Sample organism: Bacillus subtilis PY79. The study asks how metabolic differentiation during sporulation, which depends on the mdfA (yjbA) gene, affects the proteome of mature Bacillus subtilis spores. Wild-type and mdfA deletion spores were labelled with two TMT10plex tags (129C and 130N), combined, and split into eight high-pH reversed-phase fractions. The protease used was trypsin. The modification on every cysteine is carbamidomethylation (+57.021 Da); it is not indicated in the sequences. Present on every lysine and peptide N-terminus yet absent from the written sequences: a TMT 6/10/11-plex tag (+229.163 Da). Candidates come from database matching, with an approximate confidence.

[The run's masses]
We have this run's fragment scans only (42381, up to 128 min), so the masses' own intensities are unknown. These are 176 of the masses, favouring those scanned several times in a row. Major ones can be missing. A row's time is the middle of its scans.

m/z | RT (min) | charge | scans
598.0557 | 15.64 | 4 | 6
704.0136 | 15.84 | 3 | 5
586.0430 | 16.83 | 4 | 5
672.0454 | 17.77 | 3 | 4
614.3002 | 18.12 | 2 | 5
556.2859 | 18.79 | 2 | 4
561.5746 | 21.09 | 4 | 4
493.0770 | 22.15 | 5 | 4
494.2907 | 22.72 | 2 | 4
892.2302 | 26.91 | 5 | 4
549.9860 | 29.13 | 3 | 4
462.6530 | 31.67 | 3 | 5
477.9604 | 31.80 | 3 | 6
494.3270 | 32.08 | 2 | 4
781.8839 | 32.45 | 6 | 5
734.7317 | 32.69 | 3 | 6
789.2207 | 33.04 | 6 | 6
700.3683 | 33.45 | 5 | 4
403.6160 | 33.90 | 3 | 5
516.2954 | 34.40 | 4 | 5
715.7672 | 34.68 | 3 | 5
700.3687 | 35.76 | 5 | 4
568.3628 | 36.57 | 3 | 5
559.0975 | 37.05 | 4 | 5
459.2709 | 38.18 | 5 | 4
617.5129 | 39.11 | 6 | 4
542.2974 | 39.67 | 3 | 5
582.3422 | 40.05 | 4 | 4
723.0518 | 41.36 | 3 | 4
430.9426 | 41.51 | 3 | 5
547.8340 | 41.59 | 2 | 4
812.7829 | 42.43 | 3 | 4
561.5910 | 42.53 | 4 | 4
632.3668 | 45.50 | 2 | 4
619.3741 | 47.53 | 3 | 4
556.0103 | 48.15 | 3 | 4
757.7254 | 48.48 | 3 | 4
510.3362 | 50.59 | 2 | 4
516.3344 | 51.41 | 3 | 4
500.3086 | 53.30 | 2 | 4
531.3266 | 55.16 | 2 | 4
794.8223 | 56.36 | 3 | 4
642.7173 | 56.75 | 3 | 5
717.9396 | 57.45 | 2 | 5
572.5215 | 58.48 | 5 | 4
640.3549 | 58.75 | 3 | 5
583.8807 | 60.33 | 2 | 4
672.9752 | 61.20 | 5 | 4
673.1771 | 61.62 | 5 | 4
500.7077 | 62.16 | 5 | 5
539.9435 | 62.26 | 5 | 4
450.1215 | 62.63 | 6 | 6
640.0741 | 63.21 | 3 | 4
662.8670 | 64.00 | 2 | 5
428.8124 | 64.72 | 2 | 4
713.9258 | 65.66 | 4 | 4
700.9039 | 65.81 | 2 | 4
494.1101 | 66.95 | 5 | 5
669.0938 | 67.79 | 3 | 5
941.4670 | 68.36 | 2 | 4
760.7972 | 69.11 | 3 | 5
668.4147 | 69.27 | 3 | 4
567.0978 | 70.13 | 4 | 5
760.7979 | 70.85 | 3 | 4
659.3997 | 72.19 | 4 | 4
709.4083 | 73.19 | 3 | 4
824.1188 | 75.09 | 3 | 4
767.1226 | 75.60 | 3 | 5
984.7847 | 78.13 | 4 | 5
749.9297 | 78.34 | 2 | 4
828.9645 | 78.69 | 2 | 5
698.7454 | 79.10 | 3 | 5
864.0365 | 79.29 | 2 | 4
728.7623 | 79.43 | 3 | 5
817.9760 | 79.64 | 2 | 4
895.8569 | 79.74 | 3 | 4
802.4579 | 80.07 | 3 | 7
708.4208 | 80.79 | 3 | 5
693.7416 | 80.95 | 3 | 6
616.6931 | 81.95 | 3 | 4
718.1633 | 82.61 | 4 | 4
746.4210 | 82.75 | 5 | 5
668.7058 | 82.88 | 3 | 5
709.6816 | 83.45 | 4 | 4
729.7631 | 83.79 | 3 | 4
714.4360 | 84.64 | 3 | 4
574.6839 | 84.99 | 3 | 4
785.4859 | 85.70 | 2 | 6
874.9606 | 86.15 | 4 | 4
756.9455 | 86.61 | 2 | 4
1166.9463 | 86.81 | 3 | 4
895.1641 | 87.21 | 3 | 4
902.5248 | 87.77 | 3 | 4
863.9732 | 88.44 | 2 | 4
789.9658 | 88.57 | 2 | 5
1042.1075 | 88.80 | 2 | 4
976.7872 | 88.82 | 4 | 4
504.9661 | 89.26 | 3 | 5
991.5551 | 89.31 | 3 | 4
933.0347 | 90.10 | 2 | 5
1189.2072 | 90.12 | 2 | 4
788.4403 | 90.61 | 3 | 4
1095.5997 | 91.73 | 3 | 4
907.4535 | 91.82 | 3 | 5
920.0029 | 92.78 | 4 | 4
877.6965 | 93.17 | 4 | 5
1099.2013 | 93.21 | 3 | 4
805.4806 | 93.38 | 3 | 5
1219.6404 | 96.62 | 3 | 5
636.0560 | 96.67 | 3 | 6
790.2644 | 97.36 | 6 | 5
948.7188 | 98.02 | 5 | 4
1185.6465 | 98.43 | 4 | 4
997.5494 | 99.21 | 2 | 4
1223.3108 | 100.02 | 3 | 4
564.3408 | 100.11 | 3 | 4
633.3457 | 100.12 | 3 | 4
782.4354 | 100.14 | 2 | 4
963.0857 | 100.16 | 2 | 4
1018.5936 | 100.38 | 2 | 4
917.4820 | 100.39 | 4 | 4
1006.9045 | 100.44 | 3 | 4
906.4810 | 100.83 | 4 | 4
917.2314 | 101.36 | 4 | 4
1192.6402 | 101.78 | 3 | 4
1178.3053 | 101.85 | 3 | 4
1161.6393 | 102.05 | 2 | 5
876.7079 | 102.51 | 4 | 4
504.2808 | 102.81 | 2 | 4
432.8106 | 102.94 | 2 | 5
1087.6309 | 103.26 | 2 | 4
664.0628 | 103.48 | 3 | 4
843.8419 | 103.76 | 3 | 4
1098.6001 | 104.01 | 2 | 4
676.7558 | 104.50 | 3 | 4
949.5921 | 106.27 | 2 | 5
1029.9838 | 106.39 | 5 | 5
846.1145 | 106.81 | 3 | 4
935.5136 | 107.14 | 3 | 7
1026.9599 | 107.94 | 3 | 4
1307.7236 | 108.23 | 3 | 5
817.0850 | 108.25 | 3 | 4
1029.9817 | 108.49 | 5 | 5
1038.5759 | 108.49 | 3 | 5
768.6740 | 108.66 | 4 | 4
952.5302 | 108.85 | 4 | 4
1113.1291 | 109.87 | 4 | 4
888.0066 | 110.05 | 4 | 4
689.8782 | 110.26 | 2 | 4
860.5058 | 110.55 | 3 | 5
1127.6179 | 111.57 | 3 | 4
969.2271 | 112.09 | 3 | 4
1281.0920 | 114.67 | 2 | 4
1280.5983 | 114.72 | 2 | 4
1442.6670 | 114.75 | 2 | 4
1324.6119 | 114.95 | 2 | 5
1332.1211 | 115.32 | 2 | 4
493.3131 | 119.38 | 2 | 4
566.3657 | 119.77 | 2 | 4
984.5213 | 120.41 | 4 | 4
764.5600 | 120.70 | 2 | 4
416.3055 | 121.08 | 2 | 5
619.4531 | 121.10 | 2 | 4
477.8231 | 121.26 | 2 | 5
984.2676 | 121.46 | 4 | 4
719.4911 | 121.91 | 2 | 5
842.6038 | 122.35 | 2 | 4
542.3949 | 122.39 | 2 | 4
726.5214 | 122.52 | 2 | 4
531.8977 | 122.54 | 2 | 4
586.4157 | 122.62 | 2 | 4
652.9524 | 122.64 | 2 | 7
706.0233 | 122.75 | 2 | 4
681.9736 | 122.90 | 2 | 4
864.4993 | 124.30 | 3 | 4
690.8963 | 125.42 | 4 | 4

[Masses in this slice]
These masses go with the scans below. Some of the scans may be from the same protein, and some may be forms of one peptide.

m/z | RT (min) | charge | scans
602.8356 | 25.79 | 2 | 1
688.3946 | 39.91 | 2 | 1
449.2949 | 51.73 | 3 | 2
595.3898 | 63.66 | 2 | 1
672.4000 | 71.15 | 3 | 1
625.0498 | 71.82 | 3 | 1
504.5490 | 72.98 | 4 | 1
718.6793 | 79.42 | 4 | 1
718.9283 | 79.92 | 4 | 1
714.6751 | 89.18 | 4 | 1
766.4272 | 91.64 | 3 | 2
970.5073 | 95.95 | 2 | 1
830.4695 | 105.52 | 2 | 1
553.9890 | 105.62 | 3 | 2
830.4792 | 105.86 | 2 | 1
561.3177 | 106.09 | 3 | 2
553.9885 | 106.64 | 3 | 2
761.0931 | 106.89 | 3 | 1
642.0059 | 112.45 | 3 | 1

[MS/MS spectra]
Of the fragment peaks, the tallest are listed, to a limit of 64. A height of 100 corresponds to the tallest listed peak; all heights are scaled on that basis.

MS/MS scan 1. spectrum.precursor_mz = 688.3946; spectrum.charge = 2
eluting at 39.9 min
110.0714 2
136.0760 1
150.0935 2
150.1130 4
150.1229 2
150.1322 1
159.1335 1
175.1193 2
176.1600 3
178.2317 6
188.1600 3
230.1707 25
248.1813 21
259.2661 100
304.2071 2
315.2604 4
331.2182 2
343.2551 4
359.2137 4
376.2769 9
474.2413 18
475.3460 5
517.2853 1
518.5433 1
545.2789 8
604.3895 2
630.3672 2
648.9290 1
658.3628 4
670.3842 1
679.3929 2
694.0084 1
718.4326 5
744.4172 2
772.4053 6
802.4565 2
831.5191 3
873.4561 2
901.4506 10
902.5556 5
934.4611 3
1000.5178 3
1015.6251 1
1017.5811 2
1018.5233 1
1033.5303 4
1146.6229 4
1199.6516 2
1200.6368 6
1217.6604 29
Candidate peptides:
1. EDAINEVK (confident)
Ion assignments:
cleaved tag 230.1707
a1 331.2182
b1 359.2137
y1 376.2769
b2 474.2413
y2 475.3460
a3 517.2853
b3 545.2789
y3 604.3895
a4 630.3672
b4 658.3628
p-H2O²⁺ 679.3929
y4 718.4326
b5 772.4053
y5 831.5191
a6 873.4561
b6 901.4506
y6 902.5556
b7 1000.5178
y7 1017.5811

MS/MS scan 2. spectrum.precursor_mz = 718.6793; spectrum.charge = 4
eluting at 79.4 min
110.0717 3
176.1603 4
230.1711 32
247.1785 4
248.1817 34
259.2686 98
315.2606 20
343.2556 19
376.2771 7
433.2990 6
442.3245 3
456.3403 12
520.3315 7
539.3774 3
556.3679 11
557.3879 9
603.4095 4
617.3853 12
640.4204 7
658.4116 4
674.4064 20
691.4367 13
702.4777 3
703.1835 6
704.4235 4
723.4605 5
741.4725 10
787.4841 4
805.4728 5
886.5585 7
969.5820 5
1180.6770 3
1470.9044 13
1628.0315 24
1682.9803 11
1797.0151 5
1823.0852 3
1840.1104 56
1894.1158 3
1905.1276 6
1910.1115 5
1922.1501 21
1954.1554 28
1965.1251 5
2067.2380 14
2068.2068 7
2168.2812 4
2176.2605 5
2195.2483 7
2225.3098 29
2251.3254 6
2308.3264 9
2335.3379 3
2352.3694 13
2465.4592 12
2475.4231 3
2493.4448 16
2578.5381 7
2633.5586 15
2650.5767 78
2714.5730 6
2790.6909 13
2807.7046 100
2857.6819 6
Candidate peptides:
1. ILTM[Oxidation]TINPDKIRDVIGPSGK (confident)
Ion assignments:
cleaved tag 230.1711
a1 315.2606
b1 343.2556
y1 376.2771
y2 433.2990
b2 456.3403
y3 520.3315
b3-H2O 539.3774
b3 557.3879
y4 617.3853
y5 674.4064
b4 704.4235
b5-CH4SO 741.4725
y6 787.4841
b5 805.4728
y7 886.5585
b9-CH4SO 1180.6770
y11 1628.0315
y13-NH3 1823.0852
y13 1840.1104
b13-CH4SO 1922.1501
y14 1954.1554
y15 2067.2380
b14-NH3 2068.2068
y16 2168.2812
y17-CH4SO 2251.3254
b17-NH3 2335.3379
b17 2352.3694
y19-CH4SO 2465.4592

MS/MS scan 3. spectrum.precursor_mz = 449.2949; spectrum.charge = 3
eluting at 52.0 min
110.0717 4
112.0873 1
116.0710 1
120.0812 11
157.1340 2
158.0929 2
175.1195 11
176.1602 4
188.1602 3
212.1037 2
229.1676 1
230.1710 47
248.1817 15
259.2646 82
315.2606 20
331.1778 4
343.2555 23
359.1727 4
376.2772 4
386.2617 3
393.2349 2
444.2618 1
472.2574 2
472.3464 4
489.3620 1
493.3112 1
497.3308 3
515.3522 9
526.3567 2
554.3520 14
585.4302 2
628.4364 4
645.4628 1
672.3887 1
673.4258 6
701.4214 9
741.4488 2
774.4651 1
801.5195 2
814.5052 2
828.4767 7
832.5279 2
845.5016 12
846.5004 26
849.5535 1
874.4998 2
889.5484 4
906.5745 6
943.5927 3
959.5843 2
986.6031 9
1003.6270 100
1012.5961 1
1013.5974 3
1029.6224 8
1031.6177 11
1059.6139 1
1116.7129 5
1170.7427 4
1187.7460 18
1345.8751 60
Candidate peptides:
1. IPGGFIKR (confident)
Ion assignments:
imm. R-NH3 112.0873
imm. F 120.0812
y1-NH3 158.0929
y1 175.1195
internal PGG 212.1037
cleaved tag 230.1710
a1 315.2606
b1 343.2555
internal PGGF 359.1727
internal PGGFI 472.2574
b3 497.3308
y2-NH3 515.3522
a4 526.3567
b4 554.3520
y3-NH3 628.4364
y3 645.4628
a5 673.4258
b5 701.4214
b6 814.5052
y5-NH3 832.5279
y5 849.5535
y6-NH3 889.5484
y6 906.5745
y7-NH3 986.6031
y7 1003.6270
p 1345.8751

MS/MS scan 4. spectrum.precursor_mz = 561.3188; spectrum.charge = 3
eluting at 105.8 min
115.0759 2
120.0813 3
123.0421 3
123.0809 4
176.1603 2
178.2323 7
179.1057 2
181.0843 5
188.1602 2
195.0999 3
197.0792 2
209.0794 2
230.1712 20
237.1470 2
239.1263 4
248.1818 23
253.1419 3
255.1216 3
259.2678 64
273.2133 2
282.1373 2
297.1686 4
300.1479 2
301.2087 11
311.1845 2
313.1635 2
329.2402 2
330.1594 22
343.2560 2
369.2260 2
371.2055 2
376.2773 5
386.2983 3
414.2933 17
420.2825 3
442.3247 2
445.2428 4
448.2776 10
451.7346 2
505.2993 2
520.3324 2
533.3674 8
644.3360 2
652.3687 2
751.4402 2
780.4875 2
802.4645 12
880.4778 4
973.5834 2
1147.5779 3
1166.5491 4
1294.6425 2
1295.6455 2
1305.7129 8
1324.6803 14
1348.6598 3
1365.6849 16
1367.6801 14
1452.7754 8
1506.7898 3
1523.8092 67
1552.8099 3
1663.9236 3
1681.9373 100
Candidate peptides:
1. FGAFVEIFSGK with a sodium ion in place of a proton (+21.982 Da) (unlocalised) (tentative)
Ion assignments:
imm. F 120.0813
cleaved tag 230.1712
y1 376.2773
b3 505.2993
y3 520.3324
b4 652.3687
b5 751.4402
y5 780.4875
y10 1305.7129
p 1681.9373

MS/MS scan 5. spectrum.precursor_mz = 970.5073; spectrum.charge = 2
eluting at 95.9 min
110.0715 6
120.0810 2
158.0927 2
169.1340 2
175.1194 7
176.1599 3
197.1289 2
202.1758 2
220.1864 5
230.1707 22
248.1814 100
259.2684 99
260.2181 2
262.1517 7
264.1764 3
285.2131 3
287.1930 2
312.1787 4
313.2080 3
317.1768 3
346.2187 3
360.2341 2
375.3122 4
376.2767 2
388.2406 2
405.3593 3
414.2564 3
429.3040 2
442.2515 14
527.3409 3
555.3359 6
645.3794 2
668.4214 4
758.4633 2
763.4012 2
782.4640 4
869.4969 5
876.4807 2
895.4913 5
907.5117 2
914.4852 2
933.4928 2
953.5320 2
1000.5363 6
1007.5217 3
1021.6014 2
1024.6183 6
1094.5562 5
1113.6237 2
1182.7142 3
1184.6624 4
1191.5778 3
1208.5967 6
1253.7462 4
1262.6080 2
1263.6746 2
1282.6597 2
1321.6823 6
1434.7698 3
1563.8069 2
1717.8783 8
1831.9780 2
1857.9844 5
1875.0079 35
Candidate peptides:
1. M[Oxidation]EILNSMLATLSESR (fairly confident)
Ion assignments:
y1-NH3 158.0927
y1 175.1194
cleaved tag 230.1707
y2 262.1517
b2-CH4SO 442.2515
b3-CH4SO 555.3359
b4-CH4SO 668.4214
y7 763.4012
b5-CH4SO 782.4640
b6-CH4SO 869.4969
y8 876.4807
b6 933.4928
b7-CH4SO 1000.5363
y9 1007.5217
y10 1094.5562
b8-CH4SO 1113.6237
b9-CH4SO 1184.6624
y11-NH3 1191.5778
y11 1208.5967
y12 1321.6823
y13 1434.7698
y14 1563.8069

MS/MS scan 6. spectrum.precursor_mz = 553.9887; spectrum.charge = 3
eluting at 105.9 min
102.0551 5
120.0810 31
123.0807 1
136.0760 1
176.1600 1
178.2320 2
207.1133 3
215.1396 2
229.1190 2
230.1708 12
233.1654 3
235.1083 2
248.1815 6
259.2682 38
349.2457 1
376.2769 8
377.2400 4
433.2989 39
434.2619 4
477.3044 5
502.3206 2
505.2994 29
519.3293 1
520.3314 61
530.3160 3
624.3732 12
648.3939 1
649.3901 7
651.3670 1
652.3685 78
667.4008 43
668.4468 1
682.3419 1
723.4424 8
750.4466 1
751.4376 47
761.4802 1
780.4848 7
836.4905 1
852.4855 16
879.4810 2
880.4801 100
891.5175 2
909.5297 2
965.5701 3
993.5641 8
Candidate peptides:
1. FGAFVEIFSGK (confident)
Ion assignments:
imm. E 102.0551
imm. F 120.0810
internal FS-CO 207.1133
internal VE 229.1190
cleaved tag 230.1708
internal FS 235.1083
a1 349.2457
y1 376.2769
b1 377.2400
y2 433.2989
b2 434.2619
a3 477.3044
y3-H2O 502.3206
b3 505.2994
y3 520.3314
a4 624.3732
y4-H2O 649.3901
b4 652.3685
y4 667.4008
a5 723.4424
b5 751.4376
y5 780.4848
a6 852.4855
b6 880.4801
y6-H2O 891.5175
y6 909.5297
a7 965.5701
b7 993.5641

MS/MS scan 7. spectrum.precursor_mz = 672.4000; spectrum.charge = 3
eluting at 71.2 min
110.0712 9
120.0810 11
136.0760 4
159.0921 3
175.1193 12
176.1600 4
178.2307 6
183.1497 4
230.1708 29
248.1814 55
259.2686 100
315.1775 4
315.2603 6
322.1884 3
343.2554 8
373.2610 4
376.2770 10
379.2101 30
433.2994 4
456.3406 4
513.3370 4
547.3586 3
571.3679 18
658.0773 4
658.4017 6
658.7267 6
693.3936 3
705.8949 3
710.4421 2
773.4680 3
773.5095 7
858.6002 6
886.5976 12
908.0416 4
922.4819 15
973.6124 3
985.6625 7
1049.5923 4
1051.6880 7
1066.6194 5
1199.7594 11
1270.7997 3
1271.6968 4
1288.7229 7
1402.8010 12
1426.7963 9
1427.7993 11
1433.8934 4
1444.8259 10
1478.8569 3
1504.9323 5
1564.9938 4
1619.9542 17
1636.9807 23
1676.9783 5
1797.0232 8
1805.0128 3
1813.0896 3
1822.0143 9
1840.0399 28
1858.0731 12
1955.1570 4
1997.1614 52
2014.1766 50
Candidate peptides:
1. LIDRPIRPLFADGFR (fairly confident)
Ion assignments:
imm. F 120.0810
y1 175.1193
cleaved tag 230.1708
a1 315.2603
y2 322.1884
b1 343.2554
y3 379.2101
b2 456.3406
b7²⁺ 547.3586
b3 571.3679
b4-NH3 710.4421
y8 922.4819
y11-NH3 1271.6968
y11 1288.7229
y12-NH3 1427.7993
b10-NH3 1433.8934
y12 1444.8259
b11-NH3 1504.9323
b12-NH3 1619.9542
b12 1636.9807
b13-NH3 1676.9783

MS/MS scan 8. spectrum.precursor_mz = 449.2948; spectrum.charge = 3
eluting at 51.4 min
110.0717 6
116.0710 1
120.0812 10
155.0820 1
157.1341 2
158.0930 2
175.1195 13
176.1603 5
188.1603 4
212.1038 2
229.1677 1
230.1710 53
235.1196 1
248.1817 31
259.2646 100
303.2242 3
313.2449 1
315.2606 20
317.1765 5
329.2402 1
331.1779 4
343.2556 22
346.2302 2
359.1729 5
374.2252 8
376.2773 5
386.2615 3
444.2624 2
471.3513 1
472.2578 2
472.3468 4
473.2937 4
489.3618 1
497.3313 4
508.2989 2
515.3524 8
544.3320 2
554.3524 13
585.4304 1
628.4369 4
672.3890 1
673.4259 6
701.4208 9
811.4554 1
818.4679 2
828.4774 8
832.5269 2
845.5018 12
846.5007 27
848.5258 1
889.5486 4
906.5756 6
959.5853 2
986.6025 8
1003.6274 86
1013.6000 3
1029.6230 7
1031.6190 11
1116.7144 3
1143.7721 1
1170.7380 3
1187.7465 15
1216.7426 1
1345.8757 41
The same precursor as scan 3. Recurring here: scan 3's b1, b3, b4, b5, y1, y6 and y7.
Candidate peptides:
1. IPGGFIKR (confident)
Ion assignments:
imm. F 120.0812
y1-NH3 158.0930
y1 175.1195
internal PGG 212.1038
cleaved tag 230.1710
a1 315.2606
b1 343.2556
internal PGGF 359.1729
internal PGGFI 472.2578
b3 497.3313
y2-NH3 515.3524
b4 554.3524
y3-NH3 628.4369
a5 673.4259
b5 701.4208
y5-NH3 832.5269
y6-NH3 889.5486
y6 906.5756
y7-NH3 986.6025
y7 1003.6274
p 1345.8757

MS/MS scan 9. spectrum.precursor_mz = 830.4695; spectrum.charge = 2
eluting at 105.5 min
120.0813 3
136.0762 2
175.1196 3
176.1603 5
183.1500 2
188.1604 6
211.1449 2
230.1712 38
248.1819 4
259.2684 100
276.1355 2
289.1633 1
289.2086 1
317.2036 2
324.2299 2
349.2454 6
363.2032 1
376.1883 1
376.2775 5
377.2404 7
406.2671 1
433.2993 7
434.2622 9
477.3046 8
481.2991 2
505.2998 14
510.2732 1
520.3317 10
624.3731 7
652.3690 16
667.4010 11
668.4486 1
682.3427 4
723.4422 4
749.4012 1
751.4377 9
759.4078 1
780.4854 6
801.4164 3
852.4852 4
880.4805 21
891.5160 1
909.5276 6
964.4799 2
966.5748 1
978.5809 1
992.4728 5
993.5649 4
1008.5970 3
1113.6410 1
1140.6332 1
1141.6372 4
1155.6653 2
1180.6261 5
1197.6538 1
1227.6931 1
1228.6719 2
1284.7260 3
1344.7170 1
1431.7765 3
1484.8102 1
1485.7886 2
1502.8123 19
Same neutral mass as scan 6, at another charge and at about the same time. Shared peaks include that scan's b6, b7, y1, y2, y3, y4, y5 and y6.
Candidate peptides:
1. FGAFVEIFSGK (fairly confident)
Ion assignments:
imm. F 120.0813
cleaved tag 230.1712
internal GAF 276.1355
a1 349.2454
internal FVE 376.1883
y1 376.2775
b1 377.2404
a2 406.2671
y2 433.2993
b2 434.2622
a3 477.3046
b3 505.2998
y3 520.3317
a4 624.3731
b4 652.3690
y4 667.4010
a5 723.4422
b5 751.4377
y5 780.4854
a6 852.4852
b6 880.4805
y6-H2O 891.5160
y6 909.5276
b7 993.5649
y7 1008.5970
b8 1140.6332
y8 1155.6653

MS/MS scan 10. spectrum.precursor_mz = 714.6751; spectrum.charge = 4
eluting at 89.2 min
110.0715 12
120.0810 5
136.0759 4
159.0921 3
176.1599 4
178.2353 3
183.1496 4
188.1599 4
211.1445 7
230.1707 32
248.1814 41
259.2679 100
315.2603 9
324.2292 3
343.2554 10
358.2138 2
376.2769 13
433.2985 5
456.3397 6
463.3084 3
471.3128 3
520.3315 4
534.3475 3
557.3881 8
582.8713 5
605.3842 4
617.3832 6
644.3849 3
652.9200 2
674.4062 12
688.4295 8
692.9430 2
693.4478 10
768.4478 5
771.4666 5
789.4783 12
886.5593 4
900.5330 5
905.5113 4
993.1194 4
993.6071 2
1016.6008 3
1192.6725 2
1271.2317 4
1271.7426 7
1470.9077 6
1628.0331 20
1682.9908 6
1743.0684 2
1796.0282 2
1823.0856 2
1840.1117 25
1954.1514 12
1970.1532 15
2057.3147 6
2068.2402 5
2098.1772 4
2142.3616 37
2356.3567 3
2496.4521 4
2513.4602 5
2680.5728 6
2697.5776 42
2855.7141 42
Compared with scan 2, the neutral mass is about 16.02 Da lighter. The peaks in common include that scan's y2, y3, y4, y5, y7, y11, y13 and y14.
Candidate peptides:
1. ILTMTINPDKIRDVIGPSGK (fairly confident)
Ion assignments:
cleaved tag 230.1707
a1 315.2603
b1 343.2554
y1 376.2769
y2 433.2985
b2 456.3397
y3 520.3315
b3 557.3881
y4 617.3832
y5 674.4062
b4 688.4295
b5-H2O 771.4666
b5 789.4783
y7 886.5593
b7 1016.6008
y11 1628.0331
y12 1743.0684
y13-NH3 1823.0856
y13 1840.1117
y14 1954.1514
b13 1970.1532
y19-NH3 2496.4521
y19 2513.4602
p 2855.7141

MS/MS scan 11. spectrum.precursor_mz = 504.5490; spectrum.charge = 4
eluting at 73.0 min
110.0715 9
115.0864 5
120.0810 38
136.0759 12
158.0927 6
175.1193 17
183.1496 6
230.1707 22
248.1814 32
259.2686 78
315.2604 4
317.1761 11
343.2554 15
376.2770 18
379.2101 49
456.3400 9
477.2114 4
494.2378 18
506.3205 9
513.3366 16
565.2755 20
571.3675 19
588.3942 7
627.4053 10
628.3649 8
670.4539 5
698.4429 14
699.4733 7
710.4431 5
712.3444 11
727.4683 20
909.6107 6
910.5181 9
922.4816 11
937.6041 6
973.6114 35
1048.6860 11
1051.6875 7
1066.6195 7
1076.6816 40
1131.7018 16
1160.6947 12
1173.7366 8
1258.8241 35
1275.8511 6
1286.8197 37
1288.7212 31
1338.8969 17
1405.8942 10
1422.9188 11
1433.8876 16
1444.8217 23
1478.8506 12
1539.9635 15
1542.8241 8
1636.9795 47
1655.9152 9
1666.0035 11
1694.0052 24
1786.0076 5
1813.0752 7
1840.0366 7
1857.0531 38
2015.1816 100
The same neutral mass as scan 7, in a different charge state, but 2 min later. Shared peaks include scan 7's b2, b3, b12, y1, y3, y8, y11 and y12.
Candidate peptides:
1. LIDRPIRPLFADGFR (confident)
Ion assignments:
imm. F 120.0810
y1-NH3 158.0927
y1 175.1193
cleaved tag 230.1707
a1 315.2604
b1 343.2554
y3 379.2101
b2 456.3400
y4-NH3 477.2114
y4 494.2378
y5 565.2755
b3 571.3675
a4 699.4733
b4-NH3 710.4431
y6 712.3444
b4 727.4683
a6 909.6107
y8 922.4816
b6 937.6041
b7-NH3 1076.6816
b8-NH3 1173.7366
b9-NH3 1286.8197
y11 1288.7212
b10-NH3 1433.8876
y12 1444.8217
y13-NH3 1542.8241
b12 1636.9795
y14-NH3 1655.9152
a13 1666.0035
b13 1694.0052
p 2015.1816

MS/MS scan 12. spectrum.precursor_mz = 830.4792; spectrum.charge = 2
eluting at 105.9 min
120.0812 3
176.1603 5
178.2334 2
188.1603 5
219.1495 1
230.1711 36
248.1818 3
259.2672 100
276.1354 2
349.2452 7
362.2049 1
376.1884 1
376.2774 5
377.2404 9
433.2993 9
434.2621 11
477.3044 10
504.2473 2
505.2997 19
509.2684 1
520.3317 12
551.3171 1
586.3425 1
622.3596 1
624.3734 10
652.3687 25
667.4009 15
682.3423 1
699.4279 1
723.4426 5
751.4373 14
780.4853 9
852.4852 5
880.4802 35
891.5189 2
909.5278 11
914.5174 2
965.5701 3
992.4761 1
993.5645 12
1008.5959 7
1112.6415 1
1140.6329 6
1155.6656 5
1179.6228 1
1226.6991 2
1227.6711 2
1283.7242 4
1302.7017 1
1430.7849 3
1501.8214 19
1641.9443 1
Same neutral mass as scan 6, at another charge and at about the same time. Shared peaks include scan 6's b6, b7, y1, y2, y3, y4, y5 and y6.
Candidate peptides:
1. FGAFVEIFSGK (confident)
Ion assignments:
imm. F 120.0812
cleaved tag 230.1711
internal GAF 276.1354
a1 349.2452
internal FVE 376.1884
y1 376.2774
b1 377.2404
y2 433.2993
b2 434.2621
a3 477.3044
b3 505.2997
y3 520.3317
a4 624.3734
b4 652.3687
y4 667.4009
a5 723.4426
b5 751.4373
y5 780.4853
a6 852.4852
b6 880.4802
y6-H2O 891.5189
y6 909.5278
a7 965.5701
b7 993.5645
y7 1008.5959
a8 1112.6415
b8 1140.6329
y8 1155.6656
y9 1226.6991
b9 1227.6711
y10 1283.7242

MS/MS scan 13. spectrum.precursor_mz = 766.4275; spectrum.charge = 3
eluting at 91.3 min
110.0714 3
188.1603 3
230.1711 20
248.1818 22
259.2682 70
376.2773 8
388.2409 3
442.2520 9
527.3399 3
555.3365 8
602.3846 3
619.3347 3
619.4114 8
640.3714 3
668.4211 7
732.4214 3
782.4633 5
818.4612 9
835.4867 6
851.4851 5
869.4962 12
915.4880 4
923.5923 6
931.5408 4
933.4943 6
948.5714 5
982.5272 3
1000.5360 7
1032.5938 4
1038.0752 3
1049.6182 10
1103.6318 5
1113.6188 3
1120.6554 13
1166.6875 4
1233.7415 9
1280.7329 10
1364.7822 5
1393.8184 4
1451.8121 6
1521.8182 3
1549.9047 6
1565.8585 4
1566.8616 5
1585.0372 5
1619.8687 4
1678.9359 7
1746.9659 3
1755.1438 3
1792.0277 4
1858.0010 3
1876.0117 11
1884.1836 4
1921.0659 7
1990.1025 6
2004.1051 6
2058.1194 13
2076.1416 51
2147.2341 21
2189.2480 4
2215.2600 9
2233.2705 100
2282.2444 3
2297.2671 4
Against scan 5, this peptide measures about 357.26 Da heavier. The peaks in common include that scan's b6. Shifted by that mass: scan 5's y2 to 619.4114 (y3 here), y7 to 1120.6554 (y8 here), y8 to 1233.7415 (y9 here), y9 to 1364.7822 (y10 here), y10 to 1451.8121 (y11 here).
Candidate peptides:
1. M[Oxidation]EILNSMLATLSESRK (confident)
Ion assignments:
cleaved tag 230.1711
y1 376.2773
b2-CH4SO 442.2520
b3-CH4SO 555.3365
y3-NH3 602.3846
b3 619.3347
y3 619.4114
b4-CH4SO 668.4211
b4 732.4214
b5-CH4SO 782.4633
y5-NH3 818.4612
y5 835.4867
b6-CH4SO 869.4962
b6-H2O 915.4880
y6-NH3 931.5408
b6 933.4943
y6 948.5714
b7-CH4SO 1000.5360
y7-NH3 1032.5938
y7 1049.6182
y8-NH3 1103.6318
b8-CH4SO 1113.6188
y8 1120.6554
y9 1233.7415
y10 1364.7822
y11 1451.8121
y12 1565.8585
y12 iso1 1566.8616
y13 1678.9359
y14 1792.0277
b15-CH4SO 1858.0010
y15 1921.0659
p 2297.2671

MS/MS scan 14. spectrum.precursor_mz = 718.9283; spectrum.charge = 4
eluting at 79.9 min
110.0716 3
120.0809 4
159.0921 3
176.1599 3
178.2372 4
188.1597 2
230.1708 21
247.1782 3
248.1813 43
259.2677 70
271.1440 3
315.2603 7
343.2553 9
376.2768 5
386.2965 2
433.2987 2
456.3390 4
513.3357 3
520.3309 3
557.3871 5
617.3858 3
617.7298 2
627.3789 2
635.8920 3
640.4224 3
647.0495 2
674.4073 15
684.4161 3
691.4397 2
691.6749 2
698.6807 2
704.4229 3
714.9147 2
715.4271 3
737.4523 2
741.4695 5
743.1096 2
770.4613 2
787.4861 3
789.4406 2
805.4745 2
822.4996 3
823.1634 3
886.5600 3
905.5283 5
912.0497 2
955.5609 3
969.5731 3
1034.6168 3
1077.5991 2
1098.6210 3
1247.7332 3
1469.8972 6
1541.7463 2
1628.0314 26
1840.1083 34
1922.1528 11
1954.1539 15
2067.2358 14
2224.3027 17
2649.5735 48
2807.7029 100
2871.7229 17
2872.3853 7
Candidate peptides:
1. ILTM[Oxidation]TINPDKIRDVIGPSGK isolated at M+1 (tentative)
2. ILTM[Oxidation]TIN[Deamidated]PDKIRDVIGPSGK (tentative)
Ion assignments for the first candidate:
cleaved tag 230.1708
a1 315.2603
b1 343.2553
y1 376.2768
y2 433.2987
b2 456.3390
y3 520.3309
b3 557.3871
y4 617.3858
y10-NH3²⁺ 627.3789
y10²⁺ 635.8920
b4-CH4SO 640.4224
y5 674.4073
b4 704.4229
b5-CH4SO 741.4695
y6-NH3 770.4613
y6 787.4861
b5 805.4745
y7 886.5600
y13-NH3²⁺ 912.0497
y11 1628.0314
y13 1840.1083
b13-CH4SO 1922.1528
y14 1954.1539
y15 2067.2358

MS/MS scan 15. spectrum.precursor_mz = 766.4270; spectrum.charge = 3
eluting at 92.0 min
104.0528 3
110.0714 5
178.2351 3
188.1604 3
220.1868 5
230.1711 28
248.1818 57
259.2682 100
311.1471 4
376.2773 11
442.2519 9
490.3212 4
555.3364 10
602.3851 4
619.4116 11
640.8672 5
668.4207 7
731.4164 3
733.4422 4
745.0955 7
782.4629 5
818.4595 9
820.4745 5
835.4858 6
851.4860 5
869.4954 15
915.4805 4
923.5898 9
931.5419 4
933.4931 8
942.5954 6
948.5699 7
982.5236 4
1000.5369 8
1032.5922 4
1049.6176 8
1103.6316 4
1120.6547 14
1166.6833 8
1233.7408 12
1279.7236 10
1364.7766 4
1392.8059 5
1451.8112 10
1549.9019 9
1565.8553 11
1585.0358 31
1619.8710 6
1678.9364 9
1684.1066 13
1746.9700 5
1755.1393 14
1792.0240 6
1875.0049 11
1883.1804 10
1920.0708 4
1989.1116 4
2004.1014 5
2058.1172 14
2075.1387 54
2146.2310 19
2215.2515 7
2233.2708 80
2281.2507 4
The same precursor as scan 13. Recurring here: scan 13's y7, y8, y9, y10, y11, y12, y13 and y14.
Candidate peptides:
1. M[Oxidation]EILNSMLATLSESRK (confident)
Ion assignments:
imm. M 104.0528
cleaved tag 230.1711
y1 376.2773
b2-CH4SO 442.2519
b3-CH4SO 555.3364
y3-NH3 602.3851
y3 619.4116
b4-CH4SO 668.4207
p-CH4SO³⁺ 745.0955
b5-CH4SO 782.4629
y5-NH3 818.4595
y5 835.4858
b6-CH4SO 869.4954
b6-H2O 915.4805
y6-NH3 931.5419
b6 933.4931
y6 948.5699
b7-CH4SO 1000.5369
y7-NH3 1032.5922
y7 1049.6176
y8-NH3 1103.6316
y8 1120.6547
y9 1233.7408
y10 1364.7766
y11 1451.8112
y12 1565.8553
y13 1678.9364
y14 1792.0240

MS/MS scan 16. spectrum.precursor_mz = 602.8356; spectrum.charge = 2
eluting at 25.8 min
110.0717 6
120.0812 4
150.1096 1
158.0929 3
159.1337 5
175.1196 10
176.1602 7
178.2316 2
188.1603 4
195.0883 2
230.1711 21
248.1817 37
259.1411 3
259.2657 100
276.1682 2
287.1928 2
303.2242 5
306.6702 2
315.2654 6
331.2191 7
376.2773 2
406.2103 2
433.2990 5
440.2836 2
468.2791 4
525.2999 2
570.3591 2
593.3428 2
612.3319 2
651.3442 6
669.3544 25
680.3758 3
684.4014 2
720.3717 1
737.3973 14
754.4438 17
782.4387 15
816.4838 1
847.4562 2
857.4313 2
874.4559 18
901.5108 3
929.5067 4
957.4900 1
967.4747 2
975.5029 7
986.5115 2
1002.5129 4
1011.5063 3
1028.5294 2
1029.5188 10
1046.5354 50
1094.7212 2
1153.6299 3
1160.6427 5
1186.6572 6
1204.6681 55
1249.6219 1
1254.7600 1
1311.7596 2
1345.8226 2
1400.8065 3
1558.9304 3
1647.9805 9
Candidate peptides:
1. THGSGLFTR (confident)
Ion assignments:
imm. H 110.0717
imm. F 120.0812
y1-NH3 158.0929
y1 175.1196
cleaved tag 230.1711
y2-NH3 259.1411
y2 276.1682
a1 303.2242
b4²⁺ 306.6702
b1 331.2191
y3-NH3 406.2103
a2 440.2836
b2 468.2791
b3 525.2999
y5 593.3428
b4 612.3319
b5-H2O 651.3442
b5 669.3544
y6 680.3758
y7-NH3 720.3717
y7 737.3973
a6 754.4438
b6 782.4387
y8-NH3 857.4313
y8 874.4559
a7 901.5108
b7 929.5067
p 1204.6681

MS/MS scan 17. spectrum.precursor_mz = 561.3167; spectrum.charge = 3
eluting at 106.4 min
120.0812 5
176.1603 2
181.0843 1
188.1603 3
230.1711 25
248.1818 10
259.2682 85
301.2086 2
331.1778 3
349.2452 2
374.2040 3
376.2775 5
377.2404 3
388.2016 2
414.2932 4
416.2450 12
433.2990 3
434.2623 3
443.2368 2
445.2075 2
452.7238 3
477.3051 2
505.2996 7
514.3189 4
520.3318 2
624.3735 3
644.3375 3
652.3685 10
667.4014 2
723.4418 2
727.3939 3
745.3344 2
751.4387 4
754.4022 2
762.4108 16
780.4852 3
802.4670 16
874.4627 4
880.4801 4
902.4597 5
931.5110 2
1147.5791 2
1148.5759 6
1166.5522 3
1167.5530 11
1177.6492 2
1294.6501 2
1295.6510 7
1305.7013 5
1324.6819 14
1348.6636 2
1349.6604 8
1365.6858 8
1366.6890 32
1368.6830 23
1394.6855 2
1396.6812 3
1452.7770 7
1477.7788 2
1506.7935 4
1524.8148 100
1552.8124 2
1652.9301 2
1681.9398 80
Candidate peptides:
1. FGAFVEIFSGK with a sodium ion in place of a proton (+21.982 Da) (unlocalised) (tentative)
Ion assignments:
imm. F 120.0812
cleaved tag 230.1711
a1 349.2452
y1 376.2775
b1 377.2404
y2 433.2990
b2 434.2623
a3 477.3051
b3 505.2996
y3 520.3318
a4 624.3735
b4 652.3685
y4 667.4014
a5 723.4418
b5 751.4387
y5 780.4852
a6 874.4627
b6 902.4597
y6 931.5110
y8 1177.6492
y10 1305.7013
p 1681.9398

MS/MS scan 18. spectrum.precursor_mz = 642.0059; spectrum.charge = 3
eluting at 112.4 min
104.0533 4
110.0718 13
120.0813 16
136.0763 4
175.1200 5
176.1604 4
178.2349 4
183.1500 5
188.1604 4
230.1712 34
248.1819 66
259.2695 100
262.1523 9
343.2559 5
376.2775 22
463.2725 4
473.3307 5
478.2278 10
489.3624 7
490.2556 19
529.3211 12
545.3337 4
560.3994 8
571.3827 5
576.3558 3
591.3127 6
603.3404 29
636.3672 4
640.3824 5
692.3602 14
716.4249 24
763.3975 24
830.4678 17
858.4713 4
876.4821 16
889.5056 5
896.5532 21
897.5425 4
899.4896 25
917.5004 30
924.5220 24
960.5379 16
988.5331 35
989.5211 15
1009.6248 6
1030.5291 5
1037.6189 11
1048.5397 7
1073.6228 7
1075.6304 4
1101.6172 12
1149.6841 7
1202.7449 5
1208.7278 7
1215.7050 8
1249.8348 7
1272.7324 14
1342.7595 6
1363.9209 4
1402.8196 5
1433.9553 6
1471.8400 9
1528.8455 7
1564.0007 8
Relative to scan 5, this peptide measures about 16.00 Da lighter. The peaks in common include that scan's y1, y2, y7 and y8. Shifted by that mass: scan 5's b6 to 917.5004.
Candidate peptides:
1. MEILNSMLATLSESR (confident)
Ion assignments:
imm. M 104.0533
y1 175.1200
cleaved tag 230.1712
y2 262.1523
y4 478.2278
b2 490.2556
y5 591.3127
b3 603.3404
y6 692.3602
b4 716.4249
y7 763.3975
b5 830.4678
y8-H2O 858.4713
y8 876.4821
a6 889.5056
b6-H2O 899.4896
b6 917.5004
y9-H2O 989.5211
b7-H2O 1030.5291
b7 1048.5397

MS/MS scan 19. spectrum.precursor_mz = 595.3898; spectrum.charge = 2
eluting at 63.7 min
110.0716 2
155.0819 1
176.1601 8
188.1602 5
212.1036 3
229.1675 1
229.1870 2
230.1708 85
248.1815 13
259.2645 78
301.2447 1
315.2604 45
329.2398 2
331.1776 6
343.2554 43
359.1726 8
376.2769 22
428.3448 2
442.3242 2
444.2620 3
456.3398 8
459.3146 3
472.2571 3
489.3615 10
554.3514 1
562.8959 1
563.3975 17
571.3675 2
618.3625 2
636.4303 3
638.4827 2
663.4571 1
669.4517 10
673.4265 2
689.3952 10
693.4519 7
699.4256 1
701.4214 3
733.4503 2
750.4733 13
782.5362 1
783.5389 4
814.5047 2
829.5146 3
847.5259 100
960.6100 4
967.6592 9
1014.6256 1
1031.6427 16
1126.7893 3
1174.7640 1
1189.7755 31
Compared with scan 8, this peptide measures about 156.10 Da lighter. Shared peaks include that scan's b1, b4 and b5. Moved by the same mass: that scan's y6 to 750.4733 (y5 here), y7 to 847.5259 (y6 here).
Candidate peptides:
1. IPGGFIK (confident)
Ion assignments:
internal PG 155.0819
internal PGG 212.1036
cleaved tag 230.1708
a1 315.2604
b1 343.2554
internal PGGF 359.1726
y1 376.2769
internal PGGFI 472.2571
y2 489.3615
b4 554.3514
y3 636.4303
a5 673.4265
y4 693.4519
b5 701.4214
y5-NH3 733.4503
y5 750.4733
b6 814.5047
y6 847.5259
p 1189.7755

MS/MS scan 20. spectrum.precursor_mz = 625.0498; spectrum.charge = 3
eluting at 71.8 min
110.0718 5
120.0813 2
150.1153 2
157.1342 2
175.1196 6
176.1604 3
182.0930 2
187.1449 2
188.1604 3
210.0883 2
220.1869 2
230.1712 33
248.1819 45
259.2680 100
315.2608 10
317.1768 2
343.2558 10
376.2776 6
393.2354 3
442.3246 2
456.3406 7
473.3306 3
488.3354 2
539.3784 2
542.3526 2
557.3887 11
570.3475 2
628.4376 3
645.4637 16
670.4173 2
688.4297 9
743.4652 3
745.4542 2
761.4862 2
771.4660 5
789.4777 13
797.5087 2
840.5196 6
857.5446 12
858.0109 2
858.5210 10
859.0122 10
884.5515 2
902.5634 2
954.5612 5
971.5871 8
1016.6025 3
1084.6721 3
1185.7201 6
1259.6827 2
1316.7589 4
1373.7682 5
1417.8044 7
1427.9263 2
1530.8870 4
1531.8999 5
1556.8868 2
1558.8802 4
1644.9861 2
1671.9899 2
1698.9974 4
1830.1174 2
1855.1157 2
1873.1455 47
Relative to scan 10, this peptide measures about 982.54 Da lighter. Recurring here: that scan's b1, b2, b3, b4, b5 and b7. Shifted by that mass: scan 10's y14 to 971.5871 (y6 here), y19 to 1530.8870 (y11 here).
Candidate peptides:
1. ILTMTINPDKIR (confident)
Ion assignments:
y1 175.1196
cleaved tag 230.1712
a1 315.2608
b1 343.2558
b2 456.3406
b3-H2O 539.3784
b3 557.3887
internal PDK 570.3475
y3-NH3 628.4376
y3 645.4637
b4-H2O 670.4173
b4 688.4297
y4-NH3 743.4652
a5 761.4862
b5-H2O 771.4660
b5 789.4777
y5-NH3 840.5196
y5 857.5446
b6-H2O 884.5515
b6 902.5634
y6-NH3 954.5612
y6 971.5871
b7 1016.6025
y7 1084.6721
y8 1185.7201
y9 1316.7589
y10 1417.8044
y11 1530.8870
y11 iso1 1531.8999
p 1873.1455

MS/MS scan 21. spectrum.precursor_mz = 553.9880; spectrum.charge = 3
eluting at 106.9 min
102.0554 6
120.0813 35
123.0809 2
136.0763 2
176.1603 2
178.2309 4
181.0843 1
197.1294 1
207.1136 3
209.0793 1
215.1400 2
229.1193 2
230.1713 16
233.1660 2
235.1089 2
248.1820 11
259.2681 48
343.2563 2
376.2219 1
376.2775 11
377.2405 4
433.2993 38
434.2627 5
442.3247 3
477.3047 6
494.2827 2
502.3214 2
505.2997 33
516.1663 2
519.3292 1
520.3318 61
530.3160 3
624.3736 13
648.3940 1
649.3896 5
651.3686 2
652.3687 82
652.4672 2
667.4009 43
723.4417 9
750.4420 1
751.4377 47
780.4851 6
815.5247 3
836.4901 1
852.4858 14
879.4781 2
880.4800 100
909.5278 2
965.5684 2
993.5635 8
The same neutral mass as scan 12, in a different charge state. Recurring here: scan 12's b6, b7, y1, y2, y3, y4, y5 and y6.
Candidate peptides:
1. FGAFVEIFSGK (confident)
Ion assignments:
imm. E 102.0554
imm. F 120.0813
internal FS-CO 207.1136
internal VE 229.1193
cleaved tag 230.1713
internal FS 235.1089
y1 376.2775
b1 377.2405
y2 433.2993
b2 434.2627
a3 477.3047
y3-H2O 502.3214
b3 505.2997
y3 520.3318
a4 624.3736
y4-H2O 649.3896
b4 652.3687
y4 667.4009
a5 723.4417
b5 751.4377
y5 780.4851
a6 852.4858
b6 880.4800
y6 909.5278
a7 965.5684
b7 993.5635

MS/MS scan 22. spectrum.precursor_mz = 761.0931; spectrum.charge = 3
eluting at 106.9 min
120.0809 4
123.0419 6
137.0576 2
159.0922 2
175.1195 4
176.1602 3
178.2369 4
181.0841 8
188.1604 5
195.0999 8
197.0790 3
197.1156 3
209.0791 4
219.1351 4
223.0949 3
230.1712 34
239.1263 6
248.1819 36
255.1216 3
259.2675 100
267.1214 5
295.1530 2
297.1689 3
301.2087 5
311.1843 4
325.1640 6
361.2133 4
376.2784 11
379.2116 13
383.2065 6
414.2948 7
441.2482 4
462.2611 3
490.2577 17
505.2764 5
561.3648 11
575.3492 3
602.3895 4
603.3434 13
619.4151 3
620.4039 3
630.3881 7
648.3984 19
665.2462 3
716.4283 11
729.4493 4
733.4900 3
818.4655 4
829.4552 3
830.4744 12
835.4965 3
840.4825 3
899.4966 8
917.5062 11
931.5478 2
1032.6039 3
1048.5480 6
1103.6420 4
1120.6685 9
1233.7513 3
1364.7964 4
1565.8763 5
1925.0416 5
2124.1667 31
Compared with scan 15, this peptide measures about 16.00 Da lighter. Recurring here: scan 15's y1, y3, y5, y8, y9, y10 and y12. Shifted by that mass: that scan's b6 to 917.5062.
Candidate peptides:
1. MEILNSMLATLSESRK (confident)
Ion assignments:
cleaved tag 230.1712
y3-H2O²⁺ 301.2087
b1 361.2133
y1 376.2784
a2 462.2611
b2 490.2577
a3 575.3492
y3-NH3 602.3895
b3 603.3434
y3 619.4151
b4 716.4283
y5-NH3 818.4655
b5 830.4744
y5 835.4965
b6-H2O 899.4966
b6 917.5062
y6-NH3 931.5478
y7-NH3 1032.6039
b7 1048.5480
y8-NH3 1103.6420
y8 1120.6685
y9 1233.7513
y10 1364.7964
y12 1565.8763

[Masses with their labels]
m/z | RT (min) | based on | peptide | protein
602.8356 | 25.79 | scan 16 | THGSGLFTR | pnp
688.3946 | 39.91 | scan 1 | EDAINEVK | pnp
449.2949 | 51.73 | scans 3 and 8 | IPGGFIKR | pnp
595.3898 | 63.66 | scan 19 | IPGGFIK | pnp
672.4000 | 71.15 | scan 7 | LIDRPIRPLFADGFR | pnp
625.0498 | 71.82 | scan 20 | ILTMTINPDKIR | pnp
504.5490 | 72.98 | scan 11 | LIDRPIRPLFADGFR | pnp
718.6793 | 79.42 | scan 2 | ILTM[Oxidation]TINPDKIRDVIGPSGK | pnp
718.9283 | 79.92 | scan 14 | ILTM[Oxidation]TINPDKIRDVIGPSGK isolated at M+1 (uncertain) | pnp
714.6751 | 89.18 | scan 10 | ILTMTINPDKIRDVIGPSGK | pnp
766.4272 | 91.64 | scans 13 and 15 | M[Oxidation]EILNSMLATLSESRK | pnp
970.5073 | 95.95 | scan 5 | M[Oxidation]EILNSMLATLSESR | pnp
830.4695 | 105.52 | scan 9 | FGAFVEIFSGK | pnp
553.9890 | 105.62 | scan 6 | FGAFVEIFSGK | pnp
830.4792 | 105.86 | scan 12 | FGAFVEIFSGK | pnp
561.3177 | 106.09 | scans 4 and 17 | FGAFVEIFSGK, carrying a sodium ion in place of a proton (+21.982 Da) at an undetermined site (only a guess) | pnp, if the peptide is right
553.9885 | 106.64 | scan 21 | FGAFVEIFSGK | pnp
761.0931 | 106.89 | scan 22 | MEILNSMLATLSESRK | pnp
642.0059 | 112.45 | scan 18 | MEILNSMLATLSESR | pnp

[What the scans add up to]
- Scans 1, 2, 3, 5, 6, 7, 8, 9, 10, 11, 12, 13, 14, 15, 16, 18, 19, 20, 21 and 22: 10 peptides of Polyribonucleotide nucleotidyltransferase (pnp, P50849). These scans cover residues 73-80, 94-108, 267-274, 338-346, 532-547, 556-575 and 636-646 of its 705 residues. Scans 4 and 17 may belong here too.